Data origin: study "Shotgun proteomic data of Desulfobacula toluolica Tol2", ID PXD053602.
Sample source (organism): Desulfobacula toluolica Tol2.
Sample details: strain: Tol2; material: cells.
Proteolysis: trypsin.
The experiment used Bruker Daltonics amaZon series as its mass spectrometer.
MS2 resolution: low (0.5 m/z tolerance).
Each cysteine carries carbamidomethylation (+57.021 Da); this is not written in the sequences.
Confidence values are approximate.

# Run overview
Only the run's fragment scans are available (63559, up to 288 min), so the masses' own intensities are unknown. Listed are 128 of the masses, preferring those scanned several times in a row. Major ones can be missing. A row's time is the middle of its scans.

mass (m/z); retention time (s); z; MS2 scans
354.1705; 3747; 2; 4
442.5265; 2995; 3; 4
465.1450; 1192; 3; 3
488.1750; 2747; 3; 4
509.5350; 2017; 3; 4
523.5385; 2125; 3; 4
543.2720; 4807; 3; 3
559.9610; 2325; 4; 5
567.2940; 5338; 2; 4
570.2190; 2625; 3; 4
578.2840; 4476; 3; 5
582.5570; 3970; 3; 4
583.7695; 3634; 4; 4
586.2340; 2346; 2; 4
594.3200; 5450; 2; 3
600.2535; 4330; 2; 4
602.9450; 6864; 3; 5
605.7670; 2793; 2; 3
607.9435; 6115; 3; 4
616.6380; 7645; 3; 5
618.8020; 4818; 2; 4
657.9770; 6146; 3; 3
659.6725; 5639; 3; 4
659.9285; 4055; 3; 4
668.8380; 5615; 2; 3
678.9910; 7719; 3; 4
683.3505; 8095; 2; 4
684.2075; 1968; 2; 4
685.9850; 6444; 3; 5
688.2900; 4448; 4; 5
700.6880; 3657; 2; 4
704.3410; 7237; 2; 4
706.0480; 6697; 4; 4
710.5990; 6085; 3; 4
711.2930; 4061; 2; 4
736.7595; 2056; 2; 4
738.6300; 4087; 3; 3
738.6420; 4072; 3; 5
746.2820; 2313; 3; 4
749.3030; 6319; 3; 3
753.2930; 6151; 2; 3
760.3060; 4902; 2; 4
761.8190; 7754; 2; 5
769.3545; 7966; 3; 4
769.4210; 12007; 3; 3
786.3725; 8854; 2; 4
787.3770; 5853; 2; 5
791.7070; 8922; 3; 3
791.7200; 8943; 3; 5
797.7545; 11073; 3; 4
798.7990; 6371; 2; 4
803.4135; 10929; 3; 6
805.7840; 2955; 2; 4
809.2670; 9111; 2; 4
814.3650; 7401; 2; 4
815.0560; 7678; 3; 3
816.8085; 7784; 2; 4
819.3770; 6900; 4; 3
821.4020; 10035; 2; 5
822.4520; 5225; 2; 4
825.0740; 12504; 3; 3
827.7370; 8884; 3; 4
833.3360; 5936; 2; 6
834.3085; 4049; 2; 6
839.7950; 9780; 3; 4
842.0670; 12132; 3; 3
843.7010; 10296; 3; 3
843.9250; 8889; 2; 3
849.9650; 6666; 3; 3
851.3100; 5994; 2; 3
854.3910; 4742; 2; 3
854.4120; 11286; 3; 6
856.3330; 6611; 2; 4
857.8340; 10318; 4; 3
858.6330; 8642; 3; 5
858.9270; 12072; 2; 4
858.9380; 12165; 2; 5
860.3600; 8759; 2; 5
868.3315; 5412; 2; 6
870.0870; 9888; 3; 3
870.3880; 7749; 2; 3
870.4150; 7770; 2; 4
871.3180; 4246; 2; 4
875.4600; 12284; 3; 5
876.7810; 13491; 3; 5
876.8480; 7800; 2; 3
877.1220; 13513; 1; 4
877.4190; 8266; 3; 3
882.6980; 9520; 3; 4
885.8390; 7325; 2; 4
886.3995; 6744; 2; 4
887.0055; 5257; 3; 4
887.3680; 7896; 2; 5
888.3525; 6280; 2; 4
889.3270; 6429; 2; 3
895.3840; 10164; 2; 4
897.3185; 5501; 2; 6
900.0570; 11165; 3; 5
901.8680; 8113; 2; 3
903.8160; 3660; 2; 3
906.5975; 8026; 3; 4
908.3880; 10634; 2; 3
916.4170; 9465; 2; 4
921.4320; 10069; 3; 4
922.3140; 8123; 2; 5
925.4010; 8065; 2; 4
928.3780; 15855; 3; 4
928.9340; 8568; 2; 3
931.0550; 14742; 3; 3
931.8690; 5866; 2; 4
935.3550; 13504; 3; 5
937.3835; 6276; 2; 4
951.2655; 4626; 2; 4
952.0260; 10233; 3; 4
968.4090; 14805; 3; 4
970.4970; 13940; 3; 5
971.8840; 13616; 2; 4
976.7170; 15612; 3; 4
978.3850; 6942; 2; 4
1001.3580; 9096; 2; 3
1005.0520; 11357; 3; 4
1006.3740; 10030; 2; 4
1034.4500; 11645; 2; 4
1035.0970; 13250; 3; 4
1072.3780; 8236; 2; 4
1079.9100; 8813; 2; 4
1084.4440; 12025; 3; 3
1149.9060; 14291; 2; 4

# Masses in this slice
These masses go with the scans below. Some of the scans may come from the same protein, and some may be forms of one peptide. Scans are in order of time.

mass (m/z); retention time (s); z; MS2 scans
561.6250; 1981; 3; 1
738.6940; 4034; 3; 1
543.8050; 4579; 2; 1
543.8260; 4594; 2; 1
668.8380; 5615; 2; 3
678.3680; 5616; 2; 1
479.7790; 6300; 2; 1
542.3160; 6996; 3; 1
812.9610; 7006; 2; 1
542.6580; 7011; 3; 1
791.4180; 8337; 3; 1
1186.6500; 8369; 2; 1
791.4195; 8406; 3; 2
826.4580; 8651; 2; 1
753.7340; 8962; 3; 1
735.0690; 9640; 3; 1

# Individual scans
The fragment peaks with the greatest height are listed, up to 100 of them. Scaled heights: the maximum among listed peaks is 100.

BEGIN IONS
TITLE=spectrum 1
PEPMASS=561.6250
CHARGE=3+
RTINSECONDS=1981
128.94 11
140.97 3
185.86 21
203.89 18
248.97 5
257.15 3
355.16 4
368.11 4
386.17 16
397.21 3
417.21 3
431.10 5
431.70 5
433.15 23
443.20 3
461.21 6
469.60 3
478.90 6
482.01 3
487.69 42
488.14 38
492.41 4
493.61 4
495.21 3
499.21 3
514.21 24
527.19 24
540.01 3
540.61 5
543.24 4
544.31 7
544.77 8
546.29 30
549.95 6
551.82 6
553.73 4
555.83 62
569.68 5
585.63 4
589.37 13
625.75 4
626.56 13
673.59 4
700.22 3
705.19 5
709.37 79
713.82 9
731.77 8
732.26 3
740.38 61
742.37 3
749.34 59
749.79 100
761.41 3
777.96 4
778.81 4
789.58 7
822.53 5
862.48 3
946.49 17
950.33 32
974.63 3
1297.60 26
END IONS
Identified fragments:
203.89  y2 +GK
433.15  y4 +NN[Deamidated]
546.29  y5 +I
709.37  y6 +Y
355.16  y6^2
1297.60  y11
713.82  y12^2 +E
749.79  y13^2 +A
257.15  b3 +GKA
128.94  b3^2
386.17  b4 +E
514.21  b5 +K
431.10  b8^2 +PSY
487.69  b9^2 +I
625.75  b11^2 +YI
740.38  b13^2 +NN[Deamidated]
368.11  b4-H2O
946.49  a9
731.77  b13-NH3^2 or b13-H2O^2
555.83  precursor-H2O^3
Candidate peptides: {"GKAEKPSYIYINN[Deamidated]GK": "very high"}

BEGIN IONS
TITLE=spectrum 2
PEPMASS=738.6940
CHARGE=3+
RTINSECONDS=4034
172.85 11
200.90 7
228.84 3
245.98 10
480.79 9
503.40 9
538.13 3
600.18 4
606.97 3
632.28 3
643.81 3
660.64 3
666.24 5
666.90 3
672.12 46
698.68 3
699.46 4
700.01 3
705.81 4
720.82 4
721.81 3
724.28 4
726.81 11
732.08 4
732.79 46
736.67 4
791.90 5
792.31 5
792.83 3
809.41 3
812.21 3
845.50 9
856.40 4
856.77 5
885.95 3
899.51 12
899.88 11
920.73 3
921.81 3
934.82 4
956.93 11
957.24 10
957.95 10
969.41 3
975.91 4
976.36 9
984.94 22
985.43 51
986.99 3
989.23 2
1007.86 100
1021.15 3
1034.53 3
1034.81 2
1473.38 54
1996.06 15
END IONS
Identified fragments:
245.98  y2 +VK
503.40  y4 +KE
845.50  y7 +LND
480.79  y8^2 +D
606.97  y10^2 +HD
792.31  y13^2 +WAI
899.51  y15^2 +SQ
956.93  y16^2 +D
1007.86  y17^2 +T
672.12  y17^3
632.28  b6
856.77  b15^2
920.73  b16^2 +K
985.43  b17^2 +E
1034.53  b18^2 +V
1996.06  y17-H2O
975.91  b17-H2O^2
732.79  precursor-H2O^3
Candidate peptides: {"TVTDSQWAIHDDLNDKEVK": "very high"}

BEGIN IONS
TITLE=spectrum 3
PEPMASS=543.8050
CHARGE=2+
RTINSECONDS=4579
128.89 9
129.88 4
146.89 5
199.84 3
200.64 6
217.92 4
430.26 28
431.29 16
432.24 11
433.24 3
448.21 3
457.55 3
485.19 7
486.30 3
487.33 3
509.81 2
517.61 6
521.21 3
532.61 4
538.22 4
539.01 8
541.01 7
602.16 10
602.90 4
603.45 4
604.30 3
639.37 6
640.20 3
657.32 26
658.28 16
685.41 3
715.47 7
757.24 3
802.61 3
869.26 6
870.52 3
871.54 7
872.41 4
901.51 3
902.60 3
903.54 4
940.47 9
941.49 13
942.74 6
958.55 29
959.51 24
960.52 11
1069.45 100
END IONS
Identified fragments:
146.89  y1 +K
217.92  y2 +A
430.26  y4 +VL
602.16  y6 +GD
715.47  y7 +L
901.51  y8 +W
958.55  y9 +G
485.19  b4
657.32  b6 +GD
869.26  b8 +VL
940.47  b9 +A
128.89  y1-H2O
941.49  y9-NH3
639.37  b6-H2O
Candidate peptides: {"KGWLGDVLAK": "very high"}

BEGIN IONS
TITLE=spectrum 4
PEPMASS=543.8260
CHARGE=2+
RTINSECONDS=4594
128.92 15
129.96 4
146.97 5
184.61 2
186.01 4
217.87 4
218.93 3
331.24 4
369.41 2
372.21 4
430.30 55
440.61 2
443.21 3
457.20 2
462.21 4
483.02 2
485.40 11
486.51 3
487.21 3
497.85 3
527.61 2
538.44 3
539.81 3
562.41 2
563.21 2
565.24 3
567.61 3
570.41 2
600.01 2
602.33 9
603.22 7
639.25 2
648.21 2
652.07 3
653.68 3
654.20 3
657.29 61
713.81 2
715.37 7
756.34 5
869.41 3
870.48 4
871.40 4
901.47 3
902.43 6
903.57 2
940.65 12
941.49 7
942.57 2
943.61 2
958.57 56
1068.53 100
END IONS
Same precursor as scan 3 and at about the same time. Shared peaks include scan 3's b8, b9, y1, y4, y6, y7, y8 and y9.
Identified fragments:
146.97  y1 +K
331.24  y3 +LA
430.30  y4 +V
602.33  y6 +GD
715.37  y7 +L
901.47  y8 +W
958.57  y9 +G
186.01  b2 +KG
372.21  b3 +W
485.40  b4 +L
657.29  b6 +GD
756.34  b7 +V
869.41  b8 +L
940.65  b9 +A
639.25  b6-H2O
457.20  a4
486.51  b4 13C
Candidate peptides: {"KGWLGDVLAK": "very high"}

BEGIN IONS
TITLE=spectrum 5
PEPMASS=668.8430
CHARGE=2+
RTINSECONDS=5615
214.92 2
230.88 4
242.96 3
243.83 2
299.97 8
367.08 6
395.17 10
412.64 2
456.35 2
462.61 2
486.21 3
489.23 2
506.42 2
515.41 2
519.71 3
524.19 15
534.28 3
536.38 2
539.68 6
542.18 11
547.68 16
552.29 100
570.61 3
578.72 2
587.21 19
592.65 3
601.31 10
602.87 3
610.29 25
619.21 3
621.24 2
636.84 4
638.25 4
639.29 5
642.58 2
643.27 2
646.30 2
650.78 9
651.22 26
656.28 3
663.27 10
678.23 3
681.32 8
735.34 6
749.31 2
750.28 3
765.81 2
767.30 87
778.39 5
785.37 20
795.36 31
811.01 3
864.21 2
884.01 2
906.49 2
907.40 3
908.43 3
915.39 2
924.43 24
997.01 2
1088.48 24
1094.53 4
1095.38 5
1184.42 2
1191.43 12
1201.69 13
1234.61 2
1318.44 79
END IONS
Identified fragments:
552.29  y5
681.32  y6 +E
795.36  y7 +N
924.43  y8 +E
1094.53  y10 +GL
547.68  y10^2
242.96  b2 +EL
542.18  b5 +GLE
656.28  b6 +N
785.37  b7 +E
610.29  b11^2
534.28  y5-H2O
663.27  y6-H2O
778.39  y7-NH3
906.49  y8-H2O
907.40  y8-NH3
395.17  b4-H2O
524.19  b5-H2O
638.25  b6-H2O
639.29  b6-NH3
767.30  b7-H2O
1088.48  b10-H2O
1201.69  b11-H2O
601.31  b11-H2O^2
Candidate peptides: {"ELGLENEPSHLV": "very high"}

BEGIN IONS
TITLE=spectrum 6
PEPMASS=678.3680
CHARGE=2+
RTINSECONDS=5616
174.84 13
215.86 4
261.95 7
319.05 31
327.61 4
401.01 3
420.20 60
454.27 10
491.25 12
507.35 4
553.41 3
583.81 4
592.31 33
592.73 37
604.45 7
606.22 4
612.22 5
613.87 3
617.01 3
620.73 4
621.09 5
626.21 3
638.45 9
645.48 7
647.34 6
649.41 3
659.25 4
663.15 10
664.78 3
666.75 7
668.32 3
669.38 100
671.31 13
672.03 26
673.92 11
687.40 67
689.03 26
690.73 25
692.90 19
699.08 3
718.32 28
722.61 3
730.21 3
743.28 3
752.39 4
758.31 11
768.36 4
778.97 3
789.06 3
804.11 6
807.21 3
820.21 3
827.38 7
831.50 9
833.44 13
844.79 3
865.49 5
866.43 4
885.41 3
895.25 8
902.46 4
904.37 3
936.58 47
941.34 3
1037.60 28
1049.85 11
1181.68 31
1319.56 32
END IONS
Identified fragments:
319.05  y3 +GSR
420.20  y4 +T
491.25  y5 +A
604.45  y6 +I
718.32  y7 +N
831.50  y8 +L
902.46  y9 +A
592.73  y12^2 +PAL
454.27  b5
638.45  b7 +AL
752.39  b8 +N
865.49  b9 +I
936.58  b10 +A
1037.60  b11 +T
1181.68  b13 +GS
885.41  y9-NH3
507.35  b6-H2O
669.38  precursor-H2O^2
Candidate peptides: {"ATPALALNIATGSR": "very high"}

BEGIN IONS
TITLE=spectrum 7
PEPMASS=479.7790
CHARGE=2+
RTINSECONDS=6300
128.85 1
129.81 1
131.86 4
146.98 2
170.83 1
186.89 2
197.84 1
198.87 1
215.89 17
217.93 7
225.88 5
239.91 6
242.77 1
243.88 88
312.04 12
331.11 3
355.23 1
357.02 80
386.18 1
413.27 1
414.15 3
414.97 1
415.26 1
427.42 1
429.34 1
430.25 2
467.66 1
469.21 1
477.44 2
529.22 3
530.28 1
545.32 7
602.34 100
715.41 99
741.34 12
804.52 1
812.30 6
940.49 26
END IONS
Against scan 3, the neutral mass is about 128.05 Da lighter. The peaks in common include scan 3's y1, y2, y4, y6 and y7. Shifted by that mass: that scan's b4 to 357.02 (b3 here), b6 to 529.22 (b5 here), b8 to 741.34 (b7 here), b9 to 812.30 (b8 here).
Identified fragments:
146.98  y1 +K
217.93  y2 +A
331.11  y3 +L
430.25  y4 +V
545.32  y5 +D
602.34  y6 +G
715.41  y7 +L
243.88  b2 +GW
357.02  b3 +L
414.15  b4 +G
529.22  b5 +D
741.34  b7 +VL
812.30  b8 +A
225.88  b2-H2O
215.89  y4^2 or a2
530.28  b5 13C
Candidate peptides: {"GWLGDVLAK": "very high"}

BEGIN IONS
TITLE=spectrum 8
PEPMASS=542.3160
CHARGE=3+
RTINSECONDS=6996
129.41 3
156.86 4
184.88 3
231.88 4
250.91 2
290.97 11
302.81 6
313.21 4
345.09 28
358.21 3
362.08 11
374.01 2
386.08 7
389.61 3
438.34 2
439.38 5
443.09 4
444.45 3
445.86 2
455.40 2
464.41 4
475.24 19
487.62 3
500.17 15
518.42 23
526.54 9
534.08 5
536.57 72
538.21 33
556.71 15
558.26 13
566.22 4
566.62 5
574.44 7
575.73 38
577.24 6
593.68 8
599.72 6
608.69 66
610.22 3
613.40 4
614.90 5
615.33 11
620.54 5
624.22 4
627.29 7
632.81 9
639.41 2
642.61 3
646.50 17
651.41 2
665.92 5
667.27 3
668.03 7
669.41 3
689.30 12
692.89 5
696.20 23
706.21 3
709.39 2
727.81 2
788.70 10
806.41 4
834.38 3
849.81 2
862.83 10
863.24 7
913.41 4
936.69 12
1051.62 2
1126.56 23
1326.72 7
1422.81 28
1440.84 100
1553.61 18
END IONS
Identified fragments:
290.97  y3 +SGK
362.08  y4 +A
475.24  y5 +I
574.44  y6 +V
689.30  y7 +D
500.17  y10^2 +PLV
1126.56  y11 +K
620.54  y12^2 +L
1326.72  y13 +S
1440.84  y15 +GG
1553.61  y16 +L
386.08  b5
627.29  b7 +LK
936.69  b10 +PLV
1051.62  b11 +D
526.54  b11^2
575.73  b12^2 +V
632.81  b13^2 +I
668.03  b14^2 +A
1422.81  y15-H2O
610.22  b7-NH3
345.09  y4-NH3 or y7^2
536.57  precursor-H2O^3
Candidate peptides: {"ALGGSLKPLVDVIASGK": "very high"}

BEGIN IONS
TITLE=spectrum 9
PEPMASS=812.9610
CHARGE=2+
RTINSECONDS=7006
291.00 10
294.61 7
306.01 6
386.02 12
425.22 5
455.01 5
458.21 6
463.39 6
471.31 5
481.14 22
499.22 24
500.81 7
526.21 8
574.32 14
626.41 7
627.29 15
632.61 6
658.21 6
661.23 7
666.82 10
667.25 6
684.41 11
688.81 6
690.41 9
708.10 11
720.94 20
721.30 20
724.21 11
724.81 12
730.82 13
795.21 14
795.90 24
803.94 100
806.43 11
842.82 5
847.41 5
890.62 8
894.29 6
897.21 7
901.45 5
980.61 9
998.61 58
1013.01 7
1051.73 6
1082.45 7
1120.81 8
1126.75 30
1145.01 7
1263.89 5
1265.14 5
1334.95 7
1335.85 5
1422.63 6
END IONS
Same neutral mass as scan 8, at another charge and at about the same time. The peaks in common include scan 8's b5, b7, b11, y3, y6 and y11.
Identified fragments:
291.00  y3 +SGK
574.32  y6 +VIA
901.45  y9 +LVD
998.61  y10 +P
1126.75  y11 +K
720.94  y15^2
386.02  b5
499.22  b6 +L
627.29  b7 +K
724.21  b8 +P
1051.73  b11 +LVD
1263.89  b13 +VI
1334.95  b14 +A
458.21  y5-NH3
980.61  y10-H2O
1422.63  y15-H2O
481.14  b6-H2O
471.31  a6
803.94  precursor-H2O^2
1335.85  b14 13C
Candidate peptides: {"ALGGSLKPLVDVIASGK": "very high"}

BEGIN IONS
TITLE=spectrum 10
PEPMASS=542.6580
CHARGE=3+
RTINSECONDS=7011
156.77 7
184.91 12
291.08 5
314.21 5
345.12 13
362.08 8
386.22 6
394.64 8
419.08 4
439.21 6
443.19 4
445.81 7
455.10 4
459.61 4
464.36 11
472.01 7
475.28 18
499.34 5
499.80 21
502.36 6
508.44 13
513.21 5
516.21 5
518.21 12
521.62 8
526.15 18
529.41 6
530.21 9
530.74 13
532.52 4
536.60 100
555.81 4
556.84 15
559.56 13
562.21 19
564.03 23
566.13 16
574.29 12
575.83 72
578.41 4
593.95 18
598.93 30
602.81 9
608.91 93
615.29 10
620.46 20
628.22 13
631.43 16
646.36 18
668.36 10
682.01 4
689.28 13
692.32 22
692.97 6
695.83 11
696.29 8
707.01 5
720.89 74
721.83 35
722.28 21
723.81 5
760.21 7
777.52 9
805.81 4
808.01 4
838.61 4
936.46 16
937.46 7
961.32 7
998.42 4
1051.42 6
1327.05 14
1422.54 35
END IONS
Identified fragments:
291.08  y3 +SGK
362.08  y4 +A
475.28  y5 +I
574.29  y6 +V
689.28  y7 +D
394.64  y8^2 +V
998.42  y10 +PL
499.80  y10^2
564.03  y11^2 +K
620.46  y12^2 +L
692.32  y14^2 +GS
720.89  y15^2 +G
777.52  y16^2 +L
386.22  b5
499.34  b6 +L
314.21  b7^2 +K
936.46  b10 +PLV
1051.42  b11 +D
526.15  b11^2
575.83  b12^2 +V
668.36  b14^2 +IA
345.12  y4-NH3 or y7^2
536.60  precursor-H2O^3
937.46  b10 13C
Candidate peptides: {"ALGGSLKPLVDVIASGK picked at isotope +1": "very high"}

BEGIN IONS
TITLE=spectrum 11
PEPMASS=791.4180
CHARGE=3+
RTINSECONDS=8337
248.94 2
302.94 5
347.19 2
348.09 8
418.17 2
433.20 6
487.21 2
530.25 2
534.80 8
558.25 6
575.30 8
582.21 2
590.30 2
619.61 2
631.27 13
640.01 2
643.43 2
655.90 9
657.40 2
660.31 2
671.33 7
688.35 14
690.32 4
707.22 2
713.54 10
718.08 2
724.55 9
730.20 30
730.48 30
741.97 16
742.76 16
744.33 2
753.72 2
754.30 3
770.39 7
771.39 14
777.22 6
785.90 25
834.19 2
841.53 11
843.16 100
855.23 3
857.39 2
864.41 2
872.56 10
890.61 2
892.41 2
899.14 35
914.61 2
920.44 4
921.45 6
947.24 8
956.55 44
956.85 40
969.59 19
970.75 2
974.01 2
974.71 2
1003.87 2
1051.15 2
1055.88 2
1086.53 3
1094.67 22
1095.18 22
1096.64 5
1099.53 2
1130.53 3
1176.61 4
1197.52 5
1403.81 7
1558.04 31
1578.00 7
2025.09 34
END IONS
Identified fragments:
631.27  y5
744.33  y6 +I
841.53  y7 +P
969.59  y8 +K
534.80  y9^2 +V
1197.52  y10 +E
655.90  y11^2 +I
713.54  y12^2 +D
741.97  y13^2 +G
843.16  y15^2 +TT
899.14  y16^2 +L
956.55  y17^2 +N
2025.09  y18 +I
1094.67  y19^2 +Y
730.20  y19^3
348.09  b3 +IAY
575.30  b5 +IN
688.35  b6 +L
1403.81  b13
558.25  b5-NH3
671.33  b6-NH3
771.39  b7-H2O
872.56  b8-H2O
433.20  a4
970.75  y8 13C
Candidate peptides: {"IAYINLTTGDIEVKPIPMEVR": "very high"}

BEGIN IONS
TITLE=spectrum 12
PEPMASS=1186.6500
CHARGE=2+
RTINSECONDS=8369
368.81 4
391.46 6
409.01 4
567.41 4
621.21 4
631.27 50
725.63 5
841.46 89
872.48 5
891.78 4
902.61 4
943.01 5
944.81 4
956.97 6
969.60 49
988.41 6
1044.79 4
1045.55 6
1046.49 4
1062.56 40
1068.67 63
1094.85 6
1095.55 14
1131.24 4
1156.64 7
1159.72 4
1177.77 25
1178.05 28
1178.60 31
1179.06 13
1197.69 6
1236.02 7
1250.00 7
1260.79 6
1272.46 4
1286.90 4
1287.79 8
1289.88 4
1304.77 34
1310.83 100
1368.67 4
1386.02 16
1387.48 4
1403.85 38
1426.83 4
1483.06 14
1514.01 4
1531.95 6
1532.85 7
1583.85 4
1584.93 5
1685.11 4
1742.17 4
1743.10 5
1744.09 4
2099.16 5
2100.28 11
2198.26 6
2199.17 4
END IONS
The same neutral mass as scan 11, at another charge. Shared peaks include scan 11's b13, y5, y7, y8, y10 and y19^2.
Identified fragments:
631.27  y5
841.46  y7 +PI
969.60  y8 +K
1068.67  y9 +V
1197.69  y10 +E
1310.83  y11 +I
1483.06  y13 +GD
1583.85  y14 +T
1685.11  y15 +T
1094.85  y19^2
1062.56  b10
1304.77  b12 +IE
1403.85  b13 +V
1531.95  b14 +K
1742.17  b16 +PI
2099.16  b19 +PME
2198.26  b20 +V
872.48  b8-H2O
1045.55  b10-NH3
1287.79  b12-NH3
1514.01  b14-H2O
1178.05  precursor-H2O^2
1178.60  precursor-NH3^2
1046.49  b10-NH3 13C
1532.85  b14 13C
1743.10  b16 13C
2199.17  b20 13C
Candidate peptides: {"IAYINLTTGDIEVKPIPMEVR": "very high"}

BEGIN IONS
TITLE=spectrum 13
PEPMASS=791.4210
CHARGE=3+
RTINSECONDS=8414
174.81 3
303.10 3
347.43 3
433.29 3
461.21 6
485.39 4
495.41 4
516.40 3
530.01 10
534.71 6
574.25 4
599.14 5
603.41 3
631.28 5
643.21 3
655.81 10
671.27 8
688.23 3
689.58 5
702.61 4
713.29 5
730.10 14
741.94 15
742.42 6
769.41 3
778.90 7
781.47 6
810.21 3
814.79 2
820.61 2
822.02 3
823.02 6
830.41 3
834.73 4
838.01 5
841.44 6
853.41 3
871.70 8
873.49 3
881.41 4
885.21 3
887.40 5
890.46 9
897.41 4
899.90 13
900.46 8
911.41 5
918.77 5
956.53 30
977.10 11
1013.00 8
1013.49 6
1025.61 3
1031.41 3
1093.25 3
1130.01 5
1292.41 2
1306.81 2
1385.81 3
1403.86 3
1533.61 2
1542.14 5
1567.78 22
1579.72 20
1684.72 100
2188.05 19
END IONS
The same precursor as scan 11. Shared peaks include that scan's y5, y7, y9^2, y11^2, y12^2, y13^2, y17^2 and y19^3.
Identified fragments:
631.28  y5
841.44  y7 +PI
485.39  y8^2 +K
534.71  y9^2 +V
655.81  y11^2 +IE
713.29  y12^2 +D
741.94  y13^2 +G
1684.72  y15 +TT
899.90  y16^2 +L
956.53  y17^2 +N
1013.00  y18^2 +I
2188.05  y19 +Y
730.10  y19^3
1130.01  y20^2 +A
461.21  b4
688.23  b6 +NL
890.46  b8 +TT
871.70  b16^2
671.27  b6-NH3
873.49  b8-NH3
433.29  a4
Candidate peptides: {"IAYINLTTGDIEVKPIPMEVR": "very high"}

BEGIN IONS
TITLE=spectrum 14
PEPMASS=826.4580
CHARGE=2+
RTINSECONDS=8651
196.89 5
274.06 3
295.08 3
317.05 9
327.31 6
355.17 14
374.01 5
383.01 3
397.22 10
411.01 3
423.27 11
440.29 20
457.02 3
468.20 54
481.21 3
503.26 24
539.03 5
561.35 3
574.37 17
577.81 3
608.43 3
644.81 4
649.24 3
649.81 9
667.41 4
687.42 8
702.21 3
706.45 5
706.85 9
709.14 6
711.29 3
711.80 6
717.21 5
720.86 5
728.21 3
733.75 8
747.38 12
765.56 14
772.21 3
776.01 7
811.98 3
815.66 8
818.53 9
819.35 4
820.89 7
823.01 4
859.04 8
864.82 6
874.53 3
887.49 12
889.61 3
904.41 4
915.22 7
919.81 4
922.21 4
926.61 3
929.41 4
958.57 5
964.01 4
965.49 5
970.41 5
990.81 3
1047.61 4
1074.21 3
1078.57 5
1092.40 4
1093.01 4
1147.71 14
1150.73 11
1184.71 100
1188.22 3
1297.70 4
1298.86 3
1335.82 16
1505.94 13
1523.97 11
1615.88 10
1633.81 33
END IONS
Identified fragments:
317.05  y3 +GLK
503.26  y5 +GE
574.37  y6 +A
687.42  y7 +L
887.49  y9 +AE
958.57  y10 +A
1184.71  y12 +PE
1297.70  y13 +L
649.81  y13^2
1523.97  y15 +LL
355.17  b4
468.20  b5 +L
765.56  b8 +PEA
965.49  b10 +AE
1078.57  b11 +L
1335.82  b14 +AGE
1505.94  b16 +GL
747.38  b8-H2O
818.53  b9-H2O
327.31  a4
440.29  a5
819.35  b9-H2O 13C
1298.86  y13 13C
Candidate peptides: {"AGLLLPEAAELAGEGLK": "very high"}

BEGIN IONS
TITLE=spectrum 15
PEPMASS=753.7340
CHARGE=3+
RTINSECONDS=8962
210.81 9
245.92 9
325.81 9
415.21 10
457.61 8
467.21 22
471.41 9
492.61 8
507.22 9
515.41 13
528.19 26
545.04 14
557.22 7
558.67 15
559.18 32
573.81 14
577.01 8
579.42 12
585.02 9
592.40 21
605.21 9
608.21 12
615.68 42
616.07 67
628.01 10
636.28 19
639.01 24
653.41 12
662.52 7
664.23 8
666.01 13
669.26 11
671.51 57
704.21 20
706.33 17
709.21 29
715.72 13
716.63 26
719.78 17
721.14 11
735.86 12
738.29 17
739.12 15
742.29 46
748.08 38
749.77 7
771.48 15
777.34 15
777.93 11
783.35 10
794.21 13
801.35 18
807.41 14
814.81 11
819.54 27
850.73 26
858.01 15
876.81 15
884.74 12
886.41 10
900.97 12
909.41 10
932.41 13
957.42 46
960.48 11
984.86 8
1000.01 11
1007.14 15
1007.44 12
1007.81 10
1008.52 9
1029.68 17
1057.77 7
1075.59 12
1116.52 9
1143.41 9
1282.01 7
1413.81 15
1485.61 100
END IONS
Identified fragments:
706.33  y6
819.54  y7 +L
932.41  y8 +I
1029.68  y9 +P
515.41  y9^2
669.26  y12^2 +GHN
738.29  y13^2 +H
492.61  y13^3
900.97  y16^2 +VIL
957.42  y17^2 +N
639.01  y17^3
1007.14  y18^2 +V
715.72  y19^3 +M
1116.52  b10
558.67  b10^2
616.07  b11^2 +N
664.23  b12^2 +P
721.14  b13^2 +I
777.34  b14^2 +L
245.92  y4^2 or y2
748.08  precursor-H2O^3
Candidate peptides: {"DMVNVILHGHNPILSEMLVK": "very high"}

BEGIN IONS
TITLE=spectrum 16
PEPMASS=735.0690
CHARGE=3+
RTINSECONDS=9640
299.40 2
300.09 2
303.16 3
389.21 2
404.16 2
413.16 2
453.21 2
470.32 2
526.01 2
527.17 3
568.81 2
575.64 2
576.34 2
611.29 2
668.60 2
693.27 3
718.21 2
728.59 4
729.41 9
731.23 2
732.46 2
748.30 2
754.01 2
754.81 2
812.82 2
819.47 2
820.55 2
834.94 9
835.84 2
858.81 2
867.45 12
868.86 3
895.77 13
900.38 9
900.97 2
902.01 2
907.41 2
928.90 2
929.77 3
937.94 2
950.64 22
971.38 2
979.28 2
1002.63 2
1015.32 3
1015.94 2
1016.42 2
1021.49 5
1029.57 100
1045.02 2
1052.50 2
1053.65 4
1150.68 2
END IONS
Identified fragments:
303.16  y3 +GVK
819.47  y8
1053.65  y10 +AY
867.45  y17^2
895.77  y18^2 +G
1150.68  b12
611.29  b13^2 +A
728.59  b15^2 +YA
834.94  b17^2 +NV
900.38  b18^2 +M
729.41  precursor-H2O^3
Candidate peptides: {"SLVIGPAGENLVAYANVMTGVK": "high"}

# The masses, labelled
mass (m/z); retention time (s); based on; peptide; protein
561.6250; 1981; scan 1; GKAEKPSYIYINN[Deamidated]GK; aor3
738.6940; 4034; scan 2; TVTDSQWAIHDDLNDKEVK; aor3
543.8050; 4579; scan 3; KGWLGDVLAK; aor3
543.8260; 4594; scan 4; KGWLGDVLAK; aor3
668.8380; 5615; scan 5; ELGLENEPSHLV; aor3
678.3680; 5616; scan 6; ATPALALNIATGSR; aor3
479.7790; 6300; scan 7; GWLGDVLAK; aor3
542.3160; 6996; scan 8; ALGGSLKPLVDVIASGK; cooS
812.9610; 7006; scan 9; ALGGSLKPLVDVIASGK; cooS
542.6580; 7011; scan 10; ALGGSLKPLVDVIASGK picked at isotope +1; cooS
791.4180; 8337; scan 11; IAYINLTTGDIEVKPIPMEVR; aor3
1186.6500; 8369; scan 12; IAYINLTTGDIEVKPIPMEVR; aor3
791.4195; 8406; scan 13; IAYINLTTGDIEVKPIPMEVR; aor3
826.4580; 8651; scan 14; AGLLLPEAAELAGEGLK; cooS
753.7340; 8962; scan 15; DMVNVILHGHNPILSEMLVK; cooS
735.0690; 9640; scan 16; SLVIGPAGENLVAYANVMTGVK; aor3

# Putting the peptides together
- Scans 1, 2, 3, 4, 5, 6, 7, 11, 12, 13 and 16: 8 peptides of Aor3: aldehyde ferredoxin oxidoreductase (aor3, K0ND00). These scans cover residues 7-27, 113-127, 140-180, 399-408, 440-453 and 635-646 of its 646 residues.
- Scans 8, 9, 10, 14 and 15: 3 peptides of Carbon monoxide dehydrogenase (cooS, K0NSJ7). These scans cover residues 261-280, 426-442 and 490-506 of its 631 residues.